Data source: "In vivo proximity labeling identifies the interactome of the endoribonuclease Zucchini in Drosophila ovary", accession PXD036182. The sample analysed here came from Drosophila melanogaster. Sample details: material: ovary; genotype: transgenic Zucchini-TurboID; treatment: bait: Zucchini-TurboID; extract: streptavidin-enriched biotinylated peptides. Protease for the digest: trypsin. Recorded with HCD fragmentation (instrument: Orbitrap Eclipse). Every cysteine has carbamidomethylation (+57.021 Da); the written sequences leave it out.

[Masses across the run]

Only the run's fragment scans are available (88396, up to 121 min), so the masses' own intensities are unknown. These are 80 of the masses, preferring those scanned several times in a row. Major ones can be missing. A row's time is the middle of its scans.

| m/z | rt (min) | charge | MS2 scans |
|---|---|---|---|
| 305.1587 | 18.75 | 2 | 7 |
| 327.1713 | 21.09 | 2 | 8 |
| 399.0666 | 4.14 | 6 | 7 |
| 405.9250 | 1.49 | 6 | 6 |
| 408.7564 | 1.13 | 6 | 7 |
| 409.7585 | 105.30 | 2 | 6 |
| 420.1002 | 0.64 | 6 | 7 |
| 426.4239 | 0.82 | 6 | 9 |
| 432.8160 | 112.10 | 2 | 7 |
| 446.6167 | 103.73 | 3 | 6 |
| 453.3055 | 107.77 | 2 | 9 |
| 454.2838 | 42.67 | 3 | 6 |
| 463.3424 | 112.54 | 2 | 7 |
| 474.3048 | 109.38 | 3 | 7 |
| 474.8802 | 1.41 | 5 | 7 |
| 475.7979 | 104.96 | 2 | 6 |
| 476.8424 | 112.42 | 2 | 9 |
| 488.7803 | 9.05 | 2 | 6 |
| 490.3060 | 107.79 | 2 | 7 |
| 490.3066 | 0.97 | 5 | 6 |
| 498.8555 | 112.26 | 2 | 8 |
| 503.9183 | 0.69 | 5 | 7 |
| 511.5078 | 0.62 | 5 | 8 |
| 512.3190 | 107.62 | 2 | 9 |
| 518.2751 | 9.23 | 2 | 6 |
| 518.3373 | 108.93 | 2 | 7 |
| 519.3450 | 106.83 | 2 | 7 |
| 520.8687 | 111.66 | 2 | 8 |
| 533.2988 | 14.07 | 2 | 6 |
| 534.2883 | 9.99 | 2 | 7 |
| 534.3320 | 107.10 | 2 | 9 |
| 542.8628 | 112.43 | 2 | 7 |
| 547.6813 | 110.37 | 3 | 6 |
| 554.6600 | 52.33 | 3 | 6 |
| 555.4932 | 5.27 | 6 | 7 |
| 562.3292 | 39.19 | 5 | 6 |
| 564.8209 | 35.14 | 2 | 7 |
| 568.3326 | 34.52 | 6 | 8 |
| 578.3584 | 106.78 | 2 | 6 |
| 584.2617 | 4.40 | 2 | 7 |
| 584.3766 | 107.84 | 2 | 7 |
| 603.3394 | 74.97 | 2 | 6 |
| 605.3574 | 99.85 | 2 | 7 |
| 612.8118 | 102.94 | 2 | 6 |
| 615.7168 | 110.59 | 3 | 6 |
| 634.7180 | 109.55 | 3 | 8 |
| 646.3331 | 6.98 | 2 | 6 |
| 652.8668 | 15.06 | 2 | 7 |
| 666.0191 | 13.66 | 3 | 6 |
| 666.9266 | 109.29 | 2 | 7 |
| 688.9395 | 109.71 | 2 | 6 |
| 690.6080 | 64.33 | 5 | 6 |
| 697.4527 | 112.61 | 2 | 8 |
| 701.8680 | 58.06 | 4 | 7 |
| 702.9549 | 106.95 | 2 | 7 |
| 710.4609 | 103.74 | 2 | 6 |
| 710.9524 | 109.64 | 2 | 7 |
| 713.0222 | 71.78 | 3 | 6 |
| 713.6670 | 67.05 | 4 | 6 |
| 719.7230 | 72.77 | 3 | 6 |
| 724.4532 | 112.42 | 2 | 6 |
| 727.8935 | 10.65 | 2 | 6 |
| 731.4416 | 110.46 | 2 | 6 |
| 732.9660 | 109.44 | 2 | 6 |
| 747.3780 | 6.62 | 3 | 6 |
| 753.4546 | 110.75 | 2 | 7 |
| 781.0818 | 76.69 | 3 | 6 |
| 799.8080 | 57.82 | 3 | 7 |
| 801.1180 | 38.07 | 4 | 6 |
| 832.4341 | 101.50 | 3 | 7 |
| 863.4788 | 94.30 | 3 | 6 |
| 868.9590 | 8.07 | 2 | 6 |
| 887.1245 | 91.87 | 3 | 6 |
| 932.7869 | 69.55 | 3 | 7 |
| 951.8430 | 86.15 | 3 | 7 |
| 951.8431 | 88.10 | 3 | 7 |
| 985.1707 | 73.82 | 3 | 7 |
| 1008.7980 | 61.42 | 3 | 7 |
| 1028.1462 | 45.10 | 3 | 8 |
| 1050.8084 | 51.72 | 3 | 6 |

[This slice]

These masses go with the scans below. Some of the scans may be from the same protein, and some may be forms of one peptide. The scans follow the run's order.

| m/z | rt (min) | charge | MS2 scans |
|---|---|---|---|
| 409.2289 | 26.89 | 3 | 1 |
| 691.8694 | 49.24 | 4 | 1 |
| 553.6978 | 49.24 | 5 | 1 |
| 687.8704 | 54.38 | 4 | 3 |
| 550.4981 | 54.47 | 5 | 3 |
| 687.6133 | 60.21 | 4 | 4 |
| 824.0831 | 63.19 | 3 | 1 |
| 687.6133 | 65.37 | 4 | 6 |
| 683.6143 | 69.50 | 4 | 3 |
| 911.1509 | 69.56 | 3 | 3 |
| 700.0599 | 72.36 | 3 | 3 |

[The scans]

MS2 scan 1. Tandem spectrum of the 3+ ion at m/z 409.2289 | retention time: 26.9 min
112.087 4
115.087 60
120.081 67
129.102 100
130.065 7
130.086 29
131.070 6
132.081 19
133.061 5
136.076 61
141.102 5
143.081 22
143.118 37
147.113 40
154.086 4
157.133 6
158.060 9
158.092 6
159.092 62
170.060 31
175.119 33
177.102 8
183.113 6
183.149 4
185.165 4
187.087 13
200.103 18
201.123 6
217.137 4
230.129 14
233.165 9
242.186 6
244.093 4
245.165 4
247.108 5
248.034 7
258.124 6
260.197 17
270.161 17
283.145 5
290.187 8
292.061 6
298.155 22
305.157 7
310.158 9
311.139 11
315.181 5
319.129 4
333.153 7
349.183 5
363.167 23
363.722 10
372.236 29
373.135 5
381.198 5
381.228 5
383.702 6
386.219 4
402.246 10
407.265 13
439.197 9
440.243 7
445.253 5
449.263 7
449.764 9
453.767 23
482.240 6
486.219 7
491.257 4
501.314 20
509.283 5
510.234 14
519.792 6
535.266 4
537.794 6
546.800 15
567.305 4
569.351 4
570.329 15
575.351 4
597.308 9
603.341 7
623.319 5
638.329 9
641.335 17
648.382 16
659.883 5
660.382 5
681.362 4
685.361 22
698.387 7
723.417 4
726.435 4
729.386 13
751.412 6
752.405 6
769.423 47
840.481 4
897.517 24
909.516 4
Ion assignments:
ion	m/z
a2+	115.087
imm(F)	120.081
y1-H2O+	129.102
y1-NH3+	130.086
imm(Y)	136.076
b2+	143.081
y1+	147.113
imm(W)	159.092
y2-H2O+	242.186
y2+	260.197
internal-AQY	363.167
internal-AWK	386.219
y3+	407.265
internal-QYF	439.197
y7++	449.263
internal-KAQY	491.257
internal-AQYF	510.234
y4+	570.329
y5-NH3+	681.362
y5+	698.387
y6-NH3+	752.405
y6+	769.423
y7+	897.517
Best match: AAWKAQYFIK (confidence 0.99)
From: Large ribosomal subunit protein uL10 (RpLP0, P19889)

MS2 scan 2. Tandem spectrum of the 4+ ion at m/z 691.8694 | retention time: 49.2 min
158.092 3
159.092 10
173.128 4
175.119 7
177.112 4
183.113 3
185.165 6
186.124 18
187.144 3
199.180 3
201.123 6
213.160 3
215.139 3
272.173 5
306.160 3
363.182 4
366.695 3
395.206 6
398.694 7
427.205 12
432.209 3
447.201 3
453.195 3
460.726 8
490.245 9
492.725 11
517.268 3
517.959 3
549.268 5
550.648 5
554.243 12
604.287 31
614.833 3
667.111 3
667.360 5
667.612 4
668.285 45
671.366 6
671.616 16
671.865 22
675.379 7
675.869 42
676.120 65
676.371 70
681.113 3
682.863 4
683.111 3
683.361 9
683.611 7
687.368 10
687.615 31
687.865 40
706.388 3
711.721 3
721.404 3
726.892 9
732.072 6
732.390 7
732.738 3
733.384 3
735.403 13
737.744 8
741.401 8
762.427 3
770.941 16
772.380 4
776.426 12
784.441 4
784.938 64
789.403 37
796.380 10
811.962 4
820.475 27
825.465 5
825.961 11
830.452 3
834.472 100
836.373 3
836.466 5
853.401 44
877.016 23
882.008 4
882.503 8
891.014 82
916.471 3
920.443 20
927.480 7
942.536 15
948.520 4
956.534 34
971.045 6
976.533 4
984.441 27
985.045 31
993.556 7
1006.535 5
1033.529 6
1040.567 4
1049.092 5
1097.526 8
Ion assignments:
ion	m/z
y1-NH3+	158.092
internal-SL-CO	173.128
y1+	175.119
internal-SL-H2O	183.113
internal-VL-CO	185.165
internal-GK	186.124
internal-SL	201.123
internal-VL	213.160
y2+	306.160
y6-CH4SO++	366.695
y7-CH4SO++	395.206
y6++	398.694
y7++	427.205
y3+	453.195
y8-CH4SO++	460.726
y4-CH4SO+	490.245
y8++	492.725
y9-CH4SO++	517.268
y9++	549.268
y4+	554.243
y5-CH4SO+	604.287
b10++	614.833
y5+	668.285
precursor-CH4SO++++	675.869
precursor-CH4SO++++ iso1	676.120
precursor-CH4SO++++ iso2	676.371
precursor-H2O++++	687.368
precursor-NH3++++	687.615
precursor-NH3++++ iso1	687.865
b13-NH3++	726.892
b13++	735.403
b20+++	737.744
b14-NH3++	776.426
b14++	784.938
y7-CH4SO+	789.403
y6+	796.380
b15-H2O++	825.465
b15-NH3++	825.961
b15++	834.472
y7-NH3+	836.373
y7+	853.401
b16-H2O++	882.008
b16-NH3++	882.503
b16++	891.014
y8-CH4SO+	920.443
b17++	956.534
b18-NH3++	976.533
y8+	984.441
b18++	985.045
y9-CH4SO+	1033.529
b19++	1049.092
y9+	1097.526
Best match: QMQNIRTSLRGLAVVLMGKNTM(+15.99)MR (confidence 0.75) / QMQNIRTSLRGLAVVLMGKNTMM(+15.99)R (confidence 0.20)
The site of the modification is ambiguous.
From: Large ribosomal subunit protein uL10 (RpLP0, P19889)

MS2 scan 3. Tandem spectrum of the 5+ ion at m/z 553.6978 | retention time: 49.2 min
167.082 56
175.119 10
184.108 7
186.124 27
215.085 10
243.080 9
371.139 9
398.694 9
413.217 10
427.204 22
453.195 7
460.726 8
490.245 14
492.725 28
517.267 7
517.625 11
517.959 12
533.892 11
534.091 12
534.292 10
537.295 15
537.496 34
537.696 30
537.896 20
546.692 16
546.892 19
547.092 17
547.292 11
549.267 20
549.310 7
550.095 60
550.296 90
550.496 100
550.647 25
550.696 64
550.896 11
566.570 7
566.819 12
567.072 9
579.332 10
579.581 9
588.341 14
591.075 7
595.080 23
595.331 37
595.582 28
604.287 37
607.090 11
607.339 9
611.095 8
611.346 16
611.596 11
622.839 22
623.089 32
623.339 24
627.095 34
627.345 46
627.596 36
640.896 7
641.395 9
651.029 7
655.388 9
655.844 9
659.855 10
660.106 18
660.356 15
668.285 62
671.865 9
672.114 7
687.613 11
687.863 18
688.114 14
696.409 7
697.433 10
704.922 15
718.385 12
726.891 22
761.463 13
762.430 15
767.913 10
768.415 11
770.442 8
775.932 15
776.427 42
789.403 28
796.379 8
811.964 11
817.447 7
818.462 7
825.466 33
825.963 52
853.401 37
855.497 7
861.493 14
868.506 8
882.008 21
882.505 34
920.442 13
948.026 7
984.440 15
Ion assignments:
ion	m/z
y1+	175.119
b2-NH3+	243.080
b3-NH3+	371.139
y6++	398.694
y7++	427.204
y3+	453.195
y8-CH4SO++	460.726
y4-CH4SO+	490.245
y8++	492.725
y9-CH4SO++	517.267
y9++	549.267
precursor-H2O^5	550.095
precursor-NH3^5	550.296
precursor-NH3^5 iso1	550.496
precursor-NH3^5 iso2	550.696
precursor-NH3^5 iso3	550.896
y5-CH4SO+	604.287
y5+	668.285
b13-NH3++	726.891
b14-H2O++	775.932
b14-NH3++	776.427
y7-CH4SO+	789.403
y6+	796.379
b15-H2O++	825.466
b15-NH3++	825.963
y7+	853.401
b16-H2O++	882.008
b16-NH3++	882.505
y8-CH4SO+	920.442
b17-NH3++	948.026
y8+	984.440
Best match: QMQNIRTSLRGLAVVLMGKNTM(+15.99)MR (confidence 0.50) / QMQNIRTSLRGLAVVLMGKNTMM(+15.99)R (confidence 0.40)
The site of the modification is ambiguous.
From: Large ribosomal subunit protein uL10 (RpLP0, P19889)

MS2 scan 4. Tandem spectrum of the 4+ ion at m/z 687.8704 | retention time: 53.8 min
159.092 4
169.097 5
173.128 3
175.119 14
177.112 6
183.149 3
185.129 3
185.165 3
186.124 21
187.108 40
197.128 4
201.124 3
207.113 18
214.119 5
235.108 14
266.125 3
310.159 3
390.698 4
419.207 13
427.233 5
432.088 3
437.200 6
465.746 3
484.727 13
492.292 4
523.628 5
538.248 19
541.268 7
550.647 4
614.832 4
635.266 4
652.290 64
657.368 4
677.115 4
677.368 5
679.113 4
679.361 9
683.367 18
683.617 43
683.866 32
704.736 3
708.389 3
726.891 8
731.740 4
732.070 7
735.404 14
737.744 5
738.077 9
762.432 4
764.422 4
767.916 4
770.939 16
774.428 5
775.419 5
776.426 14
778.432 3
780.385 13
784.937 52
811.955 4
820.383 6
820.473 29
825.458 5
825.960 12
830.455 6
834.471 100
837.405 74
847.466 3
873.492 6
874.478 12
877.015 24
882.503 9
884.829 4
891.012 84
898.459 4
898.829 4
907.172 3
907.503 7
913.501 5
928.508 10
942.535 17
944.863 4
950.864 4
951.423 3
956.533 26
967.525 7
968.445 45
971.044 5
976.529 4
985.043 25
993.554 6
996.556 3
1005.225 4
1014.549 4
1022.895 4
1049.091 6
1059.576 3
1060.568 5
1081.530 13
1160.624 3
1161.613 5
Ion assignments:
ion	m/z
internal-SL-CO	173.128
y1+	175.119
internal-LA	185.129
internal-GK	186.124
internal-SL	201.124
y6++	390.698
y7++	419.207
y3+	437.200
y8++	484.727
b14+++	523.628
y4+	538.248
y9++	541.268
b10++	614.832
y5-NH3+	635.266
y5+	652.290
precursor-H2O++++	683.367
precursor-NH3++++	683.617
precursor-NH3++++ iso1	683.866
b13-NH3++	726.891
b13++	735.404
b20+++	737.744
b20+++ iso1	738.077
b14-NH3++	776.426
y6+	780.385
b14++	784.937
y7-NH3+	820.383
b15-NH3++	825.960
y22+++	830.455
b15++	834.471
y7+	837.405
b16-NH3++	882.503
b16++	891.012
y8-NH3+	951.423
b17++	956.533
y8+	968.445
b18-NH3++	976.529
b18++	985.043
b19++	1049.091
y9+	1081.530
Best match: QMQNIRTSLRGLAVVLMGKNTMMR (confidence 0.99)
From: Large ribosomal subunit protein uL10 (RpLP0, P19889)

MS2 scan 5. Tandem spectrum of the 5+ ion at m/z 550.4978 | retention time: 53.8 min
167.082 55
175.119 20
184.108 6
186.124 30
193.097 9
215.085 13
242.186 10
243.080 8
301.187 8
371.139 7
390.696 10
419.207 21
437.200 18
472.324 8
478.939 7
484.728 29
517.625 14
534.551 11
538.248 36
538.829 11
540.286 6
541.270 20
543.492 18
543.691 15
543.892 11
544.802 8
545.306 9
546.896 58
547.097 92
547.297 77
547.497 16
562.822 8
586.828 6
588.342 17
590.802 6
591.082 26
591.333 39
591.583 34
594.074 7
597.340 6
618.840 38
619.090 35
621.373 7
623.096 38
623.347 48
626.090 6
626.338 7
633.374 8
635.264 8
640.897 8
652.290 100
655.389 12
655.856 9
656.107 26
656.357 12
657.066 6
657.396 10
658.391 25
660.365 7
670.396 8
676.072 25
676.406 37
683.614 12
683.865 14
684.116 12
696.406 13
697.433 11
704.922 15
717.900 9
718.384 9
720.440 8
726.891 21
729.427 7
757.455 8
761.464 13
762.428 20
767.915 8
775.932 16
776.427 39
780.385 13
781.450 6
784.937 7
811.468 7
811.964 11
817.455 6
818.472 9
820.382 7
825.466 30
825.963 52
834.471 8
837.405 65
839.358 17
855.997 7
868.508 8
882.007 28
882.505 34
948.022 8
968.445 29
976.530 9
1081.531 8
The same neutral mass as scan 4, in a different charge state and at about the same time. Recurring here: that scan's y6+, y6++, y7+, y7++, y8+, y8++, y9+ and y9++.
Ion assignments:
ion	m/z
y1+	175.119
internal-GK	186.124
b2-NH3+	243.080
b3-NH3+	371.139
y6++	390.696
y7++	419.207
y3+	437.200
y8++	484.728
y4+	538.248
y9++	541.270
precursor-H2O^5	546.896
precursor-NH3^5	547.097
precursor-NH3^5 iso1	547.297
precursor-NH3^5 iso2	547.497
y10++	590.802
y16+++	597.340
y5-NH3+	635.264
y5+	652.290
b13-NH3++	726.891
b14-H2O++	775.932
b14-NH3++	776.427
y6+	780.385
b14++	784.937
y7-NH3+	820.382
b15-H2O++	825.466
b15-NH3++	825.963
b15++	834.471
y7+	837.405
b16-H2O++	882.007
b16-NH3++	882.505
b17-NH3++	948.022
y8+	968.445
b18-NH3++	976.530
y9+	1081.531
Best match: QMQNIRTSLRGLAVVLMGKNTMMR (confidence 0.90)
From: Large ribosomal subunit protein uL10 (RpLP0, P19889)

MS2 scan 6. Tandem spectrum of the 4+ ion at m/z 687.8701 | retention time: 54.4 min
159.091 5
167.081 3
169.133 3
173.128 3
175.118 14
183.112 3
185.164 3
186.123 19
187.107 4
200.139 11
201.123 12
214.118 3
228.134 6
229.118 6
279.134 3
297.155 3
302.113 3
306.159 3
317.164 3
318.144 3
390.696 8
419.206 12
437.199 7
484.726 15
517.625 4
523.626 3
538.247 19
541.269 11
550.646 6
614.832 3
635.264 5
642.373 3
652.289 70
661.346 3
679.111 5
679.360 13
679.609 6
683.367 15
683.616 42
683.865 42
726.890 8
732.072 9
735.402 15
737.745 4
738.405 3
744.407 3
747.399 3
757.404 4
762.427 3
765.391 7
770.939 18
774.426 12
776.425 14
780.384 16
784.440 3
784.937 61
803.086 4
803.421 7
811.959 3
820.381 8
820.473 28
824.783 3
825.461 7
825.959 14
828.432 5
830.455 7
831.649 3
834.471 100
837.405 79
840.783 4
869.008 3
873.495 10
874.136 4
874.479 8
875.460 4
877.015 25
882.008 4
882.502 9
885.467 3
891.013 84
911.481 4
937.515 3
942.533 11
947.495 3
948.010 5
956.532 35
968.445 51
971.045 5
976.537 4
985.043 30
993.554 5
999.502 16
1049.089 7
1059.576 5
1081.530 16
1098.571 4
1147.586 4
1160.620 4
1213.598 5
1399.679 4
The same precursor as scan 4. Shared peaks include that scan's y6++, y7+, y7++, y8+, y8++, y9+, y9++ and y22+++.
Ion assignments:
ion	m/z
internal-SL-CO	173.128
y1+	175.118
internal-SL-H2O	183.112
internal-GK	186.123
internal-NI-CO	200.139
internal-SL	201.123
internal-NI	228.134
y2+	306.159
internal-MGK	317.164
y6++	390.696
y7++	419.206
y3+	437.199
y8++	484.726
b14+++	523.626
y4+	538.247
y9++	541.269
b10++	614.832
y5-NH3+	635.264
y5+	652.289
precursor-H2O++++	683.367
precursor-NH3++++	683.616
precursor-NH3++++ iso1	683.865
b13-NH3++	726.890
b13++	735.402
b20+++	737.745
b14-NH3++	776.425
y6+	780.384
b14++	784.937
y7-NH3+	820.381
b15-H2O++	825.461
b15-NH3++	825.959
y22+++	830.455
b15++	834.471
y7+	837.405
y23+++	874.136
b16-H2O++	882.008
b16-NH3++	882.502
b16++	891.013
b17++	956.532
y8+	968.445
b18-NH3++	976.537
b18++	985.043
b19++	1049.089
y9+	1081.530
Best match: QMQNIRTSLRGLAVVLMGKNTMMR (confidence 0.99)
From: Large ribosomal subunit protein uL10 (RpLP0, P19889)

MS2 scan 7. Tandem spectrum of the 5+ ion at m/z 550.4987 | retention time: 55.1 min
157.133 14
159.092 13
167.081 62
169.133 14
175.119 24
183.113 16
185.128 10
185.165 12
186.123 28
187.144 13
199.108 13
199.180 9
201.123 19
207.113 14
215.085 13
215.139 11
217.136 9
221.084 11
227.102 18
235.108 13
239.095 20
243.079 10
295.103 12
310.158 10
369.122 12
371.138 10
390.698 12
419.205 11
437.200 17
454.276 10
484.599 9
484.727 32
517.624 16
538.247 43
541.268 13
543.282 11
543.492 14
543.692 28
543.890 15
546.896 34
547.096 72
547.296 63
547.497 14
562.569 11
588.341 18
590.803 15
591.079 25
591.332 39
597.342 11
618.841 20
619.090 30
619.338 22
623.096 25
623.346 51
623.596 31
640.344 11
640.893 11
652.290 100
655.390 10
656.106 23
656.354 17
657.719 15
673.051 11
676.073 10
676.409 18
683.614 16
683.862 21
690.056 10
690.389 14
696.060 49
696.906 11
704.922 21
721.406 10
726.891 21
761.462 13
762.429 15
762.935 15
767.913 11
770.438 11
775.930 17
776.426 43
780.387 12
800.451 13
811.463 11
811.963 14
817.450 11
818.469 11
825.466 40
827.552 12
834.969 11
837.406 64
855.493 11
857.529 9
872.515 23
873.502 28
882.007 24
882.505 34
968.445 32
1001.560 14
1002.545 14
The same precursor as scan 5. The peaks in common include that scan's y6++, y7+, y7++, y8+, y8++, y9++, y10++ and y16+++.
Ion assignments:
ion	m/z
y1+	175.119
b2-NH3+	243.079
b3-NH3+	371.138
y6++	390.698
y7++	419.205
y3+	437.200
y8++	484.727
y4+	538.247
y9++	541.268
precursor-H2O^5	546.896
precursor-NH3^5	547.096
precursor-NH3^5 iso1	547.296
precursor-NH3^5 iso2	547.497
y10++	590.803
y16+++	597.342
y11++	640.344
y5+	652.290
b13-NH3++	726.891
b14-H2O++	775.930
b14-NH3++	776.426
y6+	780.387
b15-H2O++	825.466
y7+	837.406
b16-H2O++	882.007
b16-NH3++	882.505
y8+	968.445
Best match: QMQNIRTSLRGLAVVLMGKNTMMR (confidence 0.90)
From: Large ribosomal subunit protein uL10 (RpLP0, P19889)

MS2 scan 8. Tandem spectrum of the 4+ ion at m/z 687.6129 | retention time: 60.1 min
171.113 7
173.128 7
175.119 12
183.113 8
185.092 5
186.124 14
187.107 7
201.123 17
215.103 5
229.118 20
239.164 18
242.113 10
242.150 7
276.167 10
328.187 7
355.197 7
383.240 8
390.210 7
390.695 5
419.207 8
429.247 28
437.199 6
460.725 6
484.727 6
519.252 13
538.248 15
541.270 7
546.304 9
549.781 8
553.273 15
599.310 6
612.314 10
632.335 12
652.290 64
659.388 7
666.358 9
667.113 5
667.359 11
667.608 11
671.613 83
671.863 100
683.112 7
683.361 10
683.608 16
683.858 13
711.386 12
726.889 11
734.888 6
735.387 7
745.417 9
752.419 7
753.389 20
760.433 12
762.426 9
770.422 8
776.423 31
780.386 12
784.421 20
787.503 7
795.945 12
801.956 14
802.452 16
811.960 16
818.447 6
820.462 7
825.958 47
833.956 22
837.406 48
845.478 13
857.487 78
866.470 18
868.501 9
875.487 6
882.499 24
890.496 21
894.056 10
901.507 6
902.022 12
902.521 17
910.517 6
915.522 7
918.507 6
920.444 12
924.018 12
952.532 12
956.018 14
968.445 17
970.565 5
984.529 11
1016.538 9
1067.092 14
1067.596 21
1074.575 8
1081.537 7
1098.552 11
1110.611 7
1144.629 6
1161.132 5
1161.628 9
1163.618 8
Against scan 6, the neutral mass is about 1.03 Da lighter. Shared peaks include scan 6's y6+, y6++, y7+, y7++, y8+, y8++, y9+ and y9++. Shifted by that mass, divided by the ion's charge: that scan's b13++ to 734.888, b14++ to 784.421, b15++ to 833.956, b16++ to 890.496, b17++ to 956.018.
Ion assignments:
ion	m/z
y1+	175.119
internal-GLA	242.150
y6++	390.695
y7++	419.207
y3+	437.199
y8++	484.727
y4+	538.248
y9++	541.270
y5+	652.290
precursor-CH4SO++++	671.613
precursor-CH4SO++++ iso1	671.863
precursor-H2O++++	683.112
precursor-NH3++++	683.361
precursor-NH3++++ iso1	683.608
precursor-NH3++++ iso2	683.858
b13++	734.888
b13++ iso1	735.387
y6+	780.386
b14++	784.421
b15++	833.956
y7+	837.406
b16++	890.496
b17++	956.018
y8+	968.445
b18++	984.529
y19++	1067.596
y9+	1081.537
Best match: (-17.03)-QM(+15.99)QNIRTSLRGLAVVLMGKNTMMR (confidence 0.90)
From: Large ribosomal subunit protein uL10 (RpLP0, P19889)

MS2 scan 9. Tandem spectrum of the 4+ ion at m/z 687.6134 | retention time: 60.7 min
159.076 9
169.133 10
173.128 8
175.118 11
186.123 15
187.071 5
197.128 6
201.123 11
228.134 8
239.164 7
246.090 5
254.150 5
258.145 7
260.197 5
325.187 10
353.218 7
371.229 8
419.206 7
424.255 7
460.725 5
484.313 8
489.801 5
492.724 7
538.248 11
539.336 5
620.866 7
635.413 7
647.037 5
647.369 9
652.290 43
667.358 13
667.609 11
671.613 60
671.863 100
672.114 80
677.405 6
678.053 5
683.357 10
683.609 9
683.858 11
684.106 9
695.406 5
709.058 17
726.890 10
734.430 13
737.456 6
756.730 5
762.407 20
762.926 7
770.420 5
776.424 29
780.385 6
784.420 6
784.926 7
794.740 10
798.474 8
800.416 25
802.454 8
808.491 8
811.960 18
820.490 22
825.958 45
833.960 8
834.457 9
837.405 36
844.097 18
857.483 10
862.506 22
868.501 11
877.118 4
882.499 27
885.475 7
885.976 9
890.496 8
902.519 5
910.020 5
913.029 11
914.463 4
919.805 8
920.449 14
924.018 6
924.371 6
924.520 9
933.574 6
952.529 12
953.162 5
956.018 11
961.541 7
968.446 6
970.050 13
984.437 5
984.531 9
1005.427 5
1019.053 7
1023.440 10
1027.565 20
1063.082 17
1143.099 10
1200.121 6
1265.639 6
Same precursor as scan 8. A modification may sit on another residue here, which would move the fragments between the two sites. Shared peaks include scan 8's b17++, b18++, y1+, y4+, y5+, y6+, y7+ and y7++.
Ion assignments:
ion	m/z
y1+	175.118
y7++	419.206
y8-CH4SO++	460.725
y8++	492.724
y4+	538.248
y5+	652.290
precursor-CH4SO++++	671.613
precursor-CH4SO++++ iso1	671.863
precursor-CH4SO++++ iso2	672.114
precursor-NH3++++	683.357
precursor-NH3++++ iso1	683.609
y12++	683.858
b13++	726.890
b14++	776.424
y6+	780.385
b15++	825.958
y7+	837.405
b16++	882.499
y8-CH4SO+	920.449
b17++	956.018
y8+	984.437
b18++	984.531
Best match: (-17.03)-QMQNIRTSLRGLAVVLM(+15.99)GKNTMMR (confidence 0.90)
From: Large ribosomal subunit protein uL10 (RpLP0, P19889)
Further peaks fit a co-eluting peptide: ISLGLPVGAVMNCADNTGAKNLYVIAVHGIRGR, charge 5, m/z 688.17; its peaks: b2+ 201.123, b4+ 371.229, b5+ 484.313, y6+ 695.406, b8+ 737.456, b9+ 808.491

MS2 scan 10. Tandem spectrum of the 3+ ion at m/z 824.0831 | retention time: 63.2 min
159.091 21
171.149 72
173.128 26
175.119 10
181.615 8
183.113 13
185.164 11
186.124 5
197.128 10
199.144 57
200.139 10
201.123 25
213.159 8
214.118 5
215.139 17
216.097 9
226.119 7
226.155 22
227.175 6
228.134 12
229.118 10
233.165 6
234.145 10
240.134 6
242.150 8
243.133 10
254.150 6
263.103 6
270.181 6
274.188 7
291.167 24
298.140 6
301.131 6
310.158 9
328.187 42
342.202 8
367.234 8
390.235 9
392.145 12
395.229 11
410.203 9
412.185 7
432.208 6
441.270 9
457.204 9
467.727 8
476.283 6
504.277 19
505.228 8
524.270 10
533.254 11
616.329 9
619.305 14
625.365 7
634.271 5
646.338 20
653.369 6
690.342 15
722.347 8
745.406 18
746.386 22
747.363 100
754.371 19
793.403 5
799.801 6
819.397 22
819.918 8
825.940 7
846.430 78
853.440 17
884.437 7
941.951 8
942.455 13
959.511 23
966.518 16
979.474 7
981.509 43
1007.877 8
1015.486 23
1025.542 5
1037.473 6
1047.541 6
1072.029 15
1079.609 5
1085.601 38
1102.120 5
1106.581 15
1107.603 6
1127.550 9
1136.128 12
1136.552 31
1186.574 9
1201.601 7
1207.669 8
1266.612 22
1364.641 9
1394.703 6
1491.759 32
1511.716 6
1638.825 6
Ion assignments:
ion	m/z
a2+	171.149
internal-IV-CO	185.164
internal-NV-CO	186.124
b2+	199.144
internal-VE-CO	201.123
internal-IV	213.159
internal-NV	214.118
internal-EL-CO	215.139
internal-PK	226.155
internal-VGA	228.134
internal-VE	229.118
y2+	234.145
internal-EL	243.133
internal-FD	263.103
internal-IVG	270.181
y3+	291.167
y6++	310.158
b3+	328.187
internal-VEL	342.202
y4+	390.235
internal-FDE	392.145
b4+	441.270
y5+	504.277
internal-ELFD	505.228
internal-FPKC	533.254
y6+	619.305
internal-PKCFI	646.338
y7+	690.342
internal-PKCFIV	745.406
y14++	746.386
y8+	747.363
y15++	819.918
y9+	846.430
b14-H2O++	853.440
y16++	884.437
y17++	941.951
y17++ iso1	942.455
y10+	959.511
b8+	979.474
y18++	1015.486
y19++	1072.029
y11+	1106.581
y20-H2O++	1127.550
y20++	1136.552
y12+	1266.612
b11+	1364.641
y13+	1394.703
y14+	1491.759
b12+	1511.716
y15+	1638.825
Best match: VVELFDEFPKCFIVGADNVGSK (confidence 0.99)
From: Large ribosomal subunit protein uL10 (RpLP0, P19889)

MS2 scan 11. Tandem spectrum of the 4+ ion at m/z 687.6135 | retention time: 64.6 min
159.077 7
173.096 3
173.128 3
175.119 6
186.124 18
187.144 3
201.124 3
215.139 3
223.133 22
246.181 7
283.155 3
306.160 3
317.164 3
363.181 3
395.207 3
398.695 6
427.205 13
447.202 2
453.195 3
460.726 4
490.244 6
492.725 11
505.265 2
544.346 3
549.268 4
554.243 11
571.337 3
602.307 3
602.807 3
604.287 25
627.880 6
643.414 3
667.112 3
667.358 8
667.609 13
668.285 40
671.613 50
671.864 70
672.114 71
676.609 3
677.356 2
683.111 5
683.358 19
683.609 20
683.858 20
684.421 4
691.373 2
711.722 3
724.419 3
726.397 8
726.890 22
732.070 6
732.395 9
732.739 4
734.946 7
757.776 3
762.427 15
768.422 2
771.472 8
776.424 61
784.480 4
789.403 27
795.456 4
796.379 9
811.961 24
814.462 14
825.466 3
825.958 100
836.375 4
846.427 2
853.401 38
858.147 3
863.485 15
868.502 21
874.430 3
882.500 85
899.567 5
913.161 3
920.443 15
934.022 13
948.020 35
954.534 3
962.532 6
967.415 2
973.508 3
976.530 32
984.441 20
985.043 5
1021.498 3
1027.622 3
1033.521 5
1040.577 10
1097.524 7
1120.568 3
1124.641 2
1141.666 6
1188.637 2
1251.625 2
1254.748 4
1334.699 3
Same precursor as scan 9, but 4 min later. A modification may sit on another residue here, which would move the fragments between the two sites. Shared peaks include scan 9's b13++, b14++, b15++, b16++, y1+, y8+, y8++ and y12++.
Ion assignments:
ion	m/z
internal-SL-CO	173.128
y1+	175.119
internal-GK	186.124
internal-SL	201.124
y2+	306.160
internal-MGK	317.164
y7-CH4SO++	395.207
y6++	398.695
y7++	427.205
y3+	453.195
y8-CH4SO++	460.726
y4-CH4SO+	490.244
y8++	492.725
y9++	549.268
y4+	554.243
y5-CH4SO+	604.287
y5+	668.285
precursor-CH4SO++++	671.613
precursor-CH4SO++++ iso1	671.864
precursor-CH4SO++++ iso2	672.114
precursor-H2O++++	683.111
precursor-NH3++++	683.358
precursor-NH3++++ iso1	683.609
y12++	683.858
b12++	691.373
b13++	726.890
b20+++	732.070
b14++	776.424
y7-CH4SO+	789.403
y6+	796.379
b15++	825.958
y7-NH3+	836.375
y7+	853.401
b16++	882.500
y8-CH4SO+	920.443
b17++	948.020
y8-NH3+	967.415
b18++	976.530
y8+	984.441
y9-CH4SO+	1033.521
b19++	1040.577
y9+	1097.524
b11-NH3+	1251.625
Best match: (-17.03)-QMQNIRTSLRGLAVVLMGKNTM(+15.99)MR (confidence 0.75) / (-17.03)-QMQNIRTSLRGLAVVLMGKNTMM(+15.99)R (confidence 0.20)
The site of the modification is ambiguous.
From: Large ribosomal subunit protein uL10 (RpLP0, P19889)
Further peaks fit a co-eluting peptide: SAFGNVNRWFVTILNQKQVQAVVK, charge 4, m/z 687.38; its peaks: b2+ 159.077, y2+ 246.181, y5+ 544.346, y6+ 643.414, y7+ 771.472, b8+ 846.427, y8+ 899.567, y9+ 1027.622, y10+ 1141.666, y11+ 1254.748

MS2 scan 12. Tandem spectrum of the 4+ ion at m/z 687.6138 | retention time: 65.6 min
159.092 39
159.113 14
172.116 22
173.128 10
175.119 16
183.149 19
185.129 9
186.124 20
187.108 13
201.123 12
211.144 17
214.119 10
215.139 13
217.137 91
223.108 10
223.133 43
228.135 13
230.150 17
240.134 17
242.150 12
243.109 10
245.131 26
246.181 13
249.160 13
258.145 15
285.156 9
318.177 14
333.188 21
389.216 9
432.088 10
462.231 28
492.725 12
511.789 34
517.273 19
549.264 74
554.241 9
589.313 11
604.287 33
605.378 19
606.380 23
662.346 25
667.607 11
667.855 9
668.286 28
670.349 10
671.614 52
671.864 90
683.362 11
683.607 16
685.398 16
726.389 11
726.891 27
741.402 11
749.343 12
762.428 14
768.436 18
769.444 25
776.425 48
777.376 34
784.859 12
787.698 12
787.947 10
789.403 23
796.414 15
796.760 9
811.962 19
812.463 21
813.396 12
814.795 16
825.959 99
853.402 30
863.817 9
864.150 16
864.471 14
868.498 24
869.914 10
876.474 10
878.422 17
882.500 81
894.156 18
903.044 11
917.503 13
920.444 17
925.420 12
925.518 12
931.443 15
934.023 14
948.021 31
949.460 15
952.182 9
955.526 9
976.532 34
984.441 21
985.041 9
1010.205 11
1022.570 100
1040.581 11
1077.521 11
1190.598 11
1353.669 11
Ion assignments:
ion	m/z
y1+	175.119
internal-GLA	242.150
y8++	492.725
y9++	549.264
y4+	554.241
y5-CH4SO+	604.287
y5+	668.286
precursor-CH4SO++++	671.614
precursor-CH4SO++++ iso1	671.864
precursor-NH3++++	683.362
precursor-NH3++++ iso1	683.607
b13++	726.891
b14++	776.425
y7-CH4SO+	789.403
b15++	825.959
y7+	853.402
b16++	882.500
y8-CH4SO+	920.444
b8-NH3+	925.420
b17++	948.021
b18++	976.532
y8+	984.441
b19++	1040.581
Best match: (-17.03)-QMQNIRTSLRGLAVVLMGKNTMM(+15.99)R (confidence 0.45) / (-17.03)-QMQNIRTSLRGLAVVLMGKNTM(+15.99)MR (confidence 0.45)
The site of the modification is ambiguous.
From: Large ribosomal subunit protein uL10 (RpLP0, P19889)
Further peaks fit a co-eluting peptide: MLYSSSFDALKKSLVGVQKYIQATDLSEASR, charge 5, m/z 687.96; its peaks: b2+ 245.131, y3+ 333.188, y4+ 462.231, y6+ 662.346, y7+ 777.376, y8+ 878.422, y9+ 949.460, y10+ 1077.521, y11+ 1190.598, y12+ 1353.669

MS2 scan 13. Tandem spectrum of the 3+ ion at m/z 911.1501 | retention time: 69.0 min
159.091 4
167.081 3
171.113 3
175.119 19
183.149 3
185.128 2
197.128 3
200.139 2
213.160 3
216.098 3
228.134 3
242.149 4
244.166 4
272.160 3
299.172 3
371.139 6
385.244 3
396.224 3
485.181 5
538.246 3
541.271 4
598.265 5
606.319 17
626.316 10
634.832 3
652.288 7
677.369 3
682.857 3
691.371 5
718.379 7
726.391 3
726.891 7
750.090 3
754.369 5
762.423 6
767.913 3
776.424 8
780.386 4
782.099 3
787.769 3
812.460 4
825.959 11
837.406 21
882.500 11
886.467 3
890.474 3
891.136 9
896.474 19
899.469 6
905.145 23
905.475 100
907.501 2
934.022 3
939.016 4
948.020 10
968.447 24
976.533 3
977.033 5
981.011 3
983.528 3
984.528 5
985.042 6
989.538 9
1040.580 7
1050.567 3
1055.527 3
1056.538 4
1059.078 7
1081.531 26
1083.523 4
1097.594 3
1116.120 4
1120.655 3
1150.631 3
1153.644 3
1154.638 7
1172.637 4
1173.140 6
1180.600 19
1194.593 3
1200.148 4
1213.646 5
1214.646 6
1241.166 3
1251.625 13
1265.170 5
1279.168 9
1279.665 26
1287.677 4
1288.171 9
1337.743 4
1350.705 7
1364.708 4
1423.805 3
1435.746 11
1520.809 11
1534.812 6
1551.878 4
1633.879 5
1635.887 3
Relative to scan 8, this peptide measures about 15.99 Da lighter. Recurring here: scan 8's y1+, y4+, y5+, y6+, y7+, y8+, y9+ and y9++. Moved by the same mass, divided by the ion's charge: that scan's b13++ to 726.891, b14++ to 776.424, b15++ to 825.959, b16++ to 882.500, b17++ to 948.020.
Ion assignments:
ion	m/z
internal-GL	171.113
y1+	175.119
internal-LA	185.128
internal-NI-CO	200.139
internal-VL	213.160
internal-NT	216.098
internal-NI	228.134
internal-GLA	242.149
b3+	371.139
b4+	485.181
y4+	538.246
y9++	541.271
b5+	598.265
b10++	606.319
b11-NH3++	626.316
b11++	634.832
y5+	652.288
b12-NH3++	682.857
b12++	691.371
b13-NH3++	718.379
b13++	726.891
b6+	754.369
b14-NH3++	767.913
b14++	776.424
y6+	780.386
y21+++	787.769
b15++	825.959
y7+	837.406
b16++	882.500
precursor-H2O+++	905.145
precursor-NH3+++	905.475
y17++	939.016
b17++	948.020
y8+	968.447
b18++	976.533
b18++ iso1	977.033
y18++	989.538
b19++	1040.580
b9+	1055.527
y19-NH3++	1059.078
y9+	1081.531
b20++	1097.594
y21-NH3++	1172.637
y21-NH3++ iso1	1173.140
y10+	1180.600
b10-NH3+	1194.593
b22++	1213.646
b11-NH3+	1251.625
b23++	1279.168
y11+	1279.665
y12+	1350.705
b12-NH3+	1364.708
b13-NH3+	1435.746
y14+	1520.809
b14-NH3+	1534.812
b15-NH3+	1633.879
Best match: (-17.03)-QMQNIRTSLRGLAVVLMGKNTMMR (confidence 0.99)
From: Large ribosomal subunit protein uL10 (RpLP0, P19889)

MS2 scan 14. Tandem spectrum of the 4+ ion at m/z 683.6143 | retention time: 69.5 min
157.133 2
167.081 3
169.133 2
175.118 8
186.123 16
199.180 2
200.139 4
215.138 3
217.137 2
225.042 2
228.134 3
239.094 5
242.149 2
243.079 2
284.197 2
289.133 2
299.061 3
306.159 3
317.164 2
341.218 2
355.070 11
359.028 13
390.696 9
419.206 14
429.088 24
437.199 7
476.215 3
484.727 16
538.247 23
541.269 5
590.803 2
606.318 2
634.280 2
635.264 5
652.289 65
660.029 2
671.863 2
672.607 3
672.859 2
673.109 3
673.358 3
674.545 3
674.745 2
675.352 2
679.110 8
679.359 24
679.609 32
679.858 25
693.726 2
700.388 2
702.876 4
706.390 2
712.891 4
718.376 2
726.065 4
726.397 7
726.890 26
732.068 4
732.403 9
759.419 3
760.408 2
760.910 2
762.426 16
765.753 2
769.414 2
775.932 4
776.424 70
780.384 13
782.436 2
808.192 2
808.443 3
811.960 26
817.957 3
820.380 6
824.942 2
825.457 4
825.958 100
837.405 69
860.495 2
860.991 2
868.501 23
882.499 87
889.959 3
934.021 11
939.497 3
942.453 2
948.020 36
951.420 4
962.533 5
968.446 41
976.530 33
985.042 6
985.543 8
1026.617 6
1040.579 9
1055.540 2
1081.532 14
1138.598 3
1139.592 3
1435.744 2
The same neutral mass as scan 13, in a different charge state. The peaks in common include that scan's y1+, y4+, y5+, y6+, y7+, y8+, y9+ and y9++.
Ion assignments:
ion	m/z
y1+	175.118
internal-GK	186.123
internal-NI-CO	200.139
internal-NI	228.134
internal-GLA	242.149
b2+	243.079
internal-LAV	284.197
y2-NH3+	289.133
y2+	306.159
internal-MGK	317.164
internal-GLAV	341.218
y6++	390.696
y7++	419.206
y3+	437.199
y8-NH3++	476.215
y8++	484.727
y4+	538.247
y9++	541.269
y10++	590.803
b10++	606.318
y5-H2O+	634.280
y5-NH3+	635.264
y5+	652.289
y18+++	660.029
precursor-H2O++++	679.110
precursor-NH3++++	679.359
precursor-NH3++++ iso1	679.609
precursor-NH3++++ iso2	679.858
b13-NH3++	718.376
b13++	726.890
b20+++	732.068
y13++	732.403
y14++	760.910
b21+++	765.753
b14++	776.424
y6+	780.384
y7-NH3+	820.380
b15++	825.958
y7+	837.405
b16++	882.499
b8+	942.453
b17++	948.020
y8-NH3+	951.420
y8+	968.446
b18++	976.530
b19++	1040.579
y9+	1081.532
b13-NH3+	1435.744
Best match: (-17.03)-QMQNIRTSLRGLAVVLMGKNTMMR (confidence 0.99)
From: Large ribosomal subunit protein uL10 (RpLP0, P19889)

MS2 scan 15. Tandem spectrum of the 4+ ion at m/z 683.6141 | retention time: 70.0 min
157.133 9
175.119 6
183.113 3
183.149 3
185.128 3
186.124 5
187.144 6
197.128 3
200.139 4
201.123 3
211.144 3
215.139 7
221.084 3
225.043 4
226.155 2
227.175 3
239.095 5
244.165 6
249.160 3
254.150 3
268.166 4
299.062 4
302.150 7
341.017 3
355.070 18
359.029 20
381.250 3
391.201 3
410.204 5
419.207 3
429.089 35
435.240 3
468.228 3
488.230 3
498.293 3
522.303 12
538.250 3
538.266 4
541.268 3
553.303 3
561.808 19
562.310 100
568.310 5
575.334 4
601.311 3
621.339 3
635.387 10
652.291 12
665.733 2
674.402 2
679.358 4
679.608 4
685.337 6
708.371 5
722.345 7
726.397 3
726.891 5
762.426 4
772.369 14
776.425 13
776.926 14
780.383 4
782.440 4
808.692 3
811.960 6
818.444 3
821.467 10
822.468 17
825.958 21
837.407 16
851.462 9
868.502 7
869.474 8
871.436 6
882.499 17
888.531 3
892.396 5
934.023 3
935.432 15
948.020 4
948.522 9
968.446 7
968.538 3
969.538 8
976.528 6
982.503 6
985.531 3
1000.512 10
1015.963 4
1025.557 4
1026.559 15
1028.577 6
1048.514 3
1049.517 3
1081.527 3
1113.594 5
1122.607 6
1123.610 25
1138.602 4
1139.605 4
Same precursor as scan 14. Shared peaks include that scan's y4+, y5+, y6+, y7+, y7++, y8+, y9+ and y9++.
Ion assignments:
ion	m/z
y1+	175.119
y7-H2O++	410.204
y7++	419.207
y4+	538.250
y9++	541.268
y5+	652.291
precursor-NH3++++	679.358
precursor-NH3++++ iso1	679.608
b13++	726.891
b14++	776.425
b14++ iso1	776.926
y6+	780.383
b15++	825.958
y7+	837.407
b16++	882.499
b17++	948.020
b17++ iso1	948.522
y8+	968.446
b18++	976.528
y9+	1081.527
b21-NH3++	1139.605
Best match: (-17.03)-QMQNIRTSLRGLAVVLMGKNTMMR (confidence 0.90)
From: Large ribosomal subunit protein uL10 (RpLP0, P19889)

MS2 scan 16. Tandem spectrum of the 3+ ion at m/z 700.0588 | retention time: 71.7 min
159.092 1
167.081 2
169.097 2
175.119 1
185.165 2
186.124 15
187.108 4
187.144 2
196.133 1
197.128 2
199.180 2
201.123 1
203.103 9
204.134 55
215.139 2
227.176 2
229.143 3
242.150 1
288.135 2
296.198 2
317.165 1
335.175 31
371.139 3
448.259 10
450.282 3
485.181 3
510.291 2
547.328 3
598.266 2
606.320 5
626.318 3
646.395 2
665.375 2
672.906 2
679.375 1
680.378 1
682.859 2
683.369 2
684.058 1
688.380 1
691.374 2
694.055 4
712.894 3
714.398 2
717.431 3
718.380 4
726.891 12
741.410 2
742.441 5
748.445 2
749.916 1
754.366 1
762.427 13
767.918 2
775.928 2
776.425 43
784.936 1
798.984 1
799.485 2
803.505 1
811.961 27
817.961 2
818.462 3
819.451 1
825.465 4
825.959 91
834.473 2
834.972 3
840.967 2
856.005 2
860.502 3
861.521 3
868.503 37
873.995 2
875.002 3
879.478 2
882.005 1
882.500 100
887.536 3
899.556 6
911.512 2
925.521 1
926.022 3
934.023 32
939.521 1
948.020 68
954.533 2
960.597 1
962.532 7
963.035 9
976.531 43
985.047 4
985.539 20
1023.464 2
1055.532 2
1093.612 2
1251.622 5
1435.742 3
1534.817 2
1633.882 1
Compared with scan 15, this peptide measures about 633.27 Da lighter. Shared peaks include that scan's b13++, b14++, b15++, b16++, b17++ and b18++. Moved by the same mass: that scan's y7+ to 204.134 (y2+ here), y8+ to 335.175 (y3+ here), y9+ to 448.259 (y4+ here).
Ion assignments:
ion	m/z
y2-H2O+	186.124
y2-NH3+	187.108
internal-SL	201.123
y2+	204.134
internal-GLA	242.150
y3-H2O+	317.165
y3+	335.175
b3+	371.139
y4+	448.259
b4+	485.181
y5+	547.328
b5+	598.266
b10++	606.320
b11-NH3++	626.318
y6+	646.395
y13++	672.906
b12-NH3++	682.859
b12++	691.374
precursor-H2O+++	694.055
y7+	717.431
b13-NH3++	718.380
b13++	726.891
y14-NH3++	742.441
b6+	754.366
b14-NH3++	767.918
b14++	776.425
y15-NH3++	798.984
y15-NH3++ iso1	799.485
b15++	825.959
y16-NH3++	856.005
b16-NH3++	873.995
b16++	882.500
y9+	887.536
b17++	948.020
b18++	976.531
b9+	1055.532
b11-NH3+	1251.622
b13-NH3+	1435.742
b14-NH3+	1534.817
b15-NH3+	1633.882
Best match: (-17.03)-QMQNIRTSLRGLAVVLMGK (confidence 0.99)
From: Large ribosomal subunit protein uL10 (RpLP0, P19889)

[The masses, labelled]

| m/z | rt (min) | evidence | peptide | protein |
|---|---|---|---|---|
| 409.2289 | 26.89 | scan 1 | AAWKAQYFIK | RpLP0 |
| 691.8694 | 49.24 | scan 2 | QMQNIRTSLRGLAVVLMGKNTM(+15.99)MR (site uncertain) | RpLP0 |
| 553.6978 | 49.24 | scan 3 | QMQNIRTSLRGLAVVLMGKNTM(+15.99)MR (site uncertain) | RpLP0 |
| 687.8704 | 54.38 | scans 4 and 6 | QMQNIRTSLRGLAVVLMGKNTMMR | RpLP0 |
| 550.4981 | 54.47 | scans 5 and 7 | QMQNIRTSLRGLAVVLMGKNTMMR | RpLP0 |
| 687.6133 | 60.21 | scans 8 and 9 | (-17.03)-QMQNIRTSLRGLAVVLM(+15.99)GKNTMMR | RpLP0 |
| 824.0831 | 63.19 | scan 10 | VVELFDEFPKCFIVGADNVGSK | RpLP0 |
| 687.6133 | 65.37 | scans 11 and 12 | (-17.03)-QMQNIRTSLRGLAVVLMGKNTM(+15.99)MR (site uncertain) | RpLP0 |
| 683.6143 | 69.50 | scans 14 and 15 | (-17.03)-QMQNIRTSLRGLAVVLMGKNTMMR | RpLP0 |
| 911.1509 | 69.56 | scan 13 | (-17.03)-QMQNIRTSLRGLAVVLMGKNTMMR | RpLP0 |
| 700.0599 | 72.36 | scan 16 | (-17.03)-QMQNIRTSLRGLAVVLMGK | RpLP0 |

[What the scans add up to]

- Scans 1, 2, 3, 4, 5, 6, 7, 8, 9, 10, 11, 12, 13, 14, 15 and 16: 4 peptides of Large ribosomal subunit protein uL10 (RpLP0, P19889). These scans cover residues 7-62 of its 317 residues.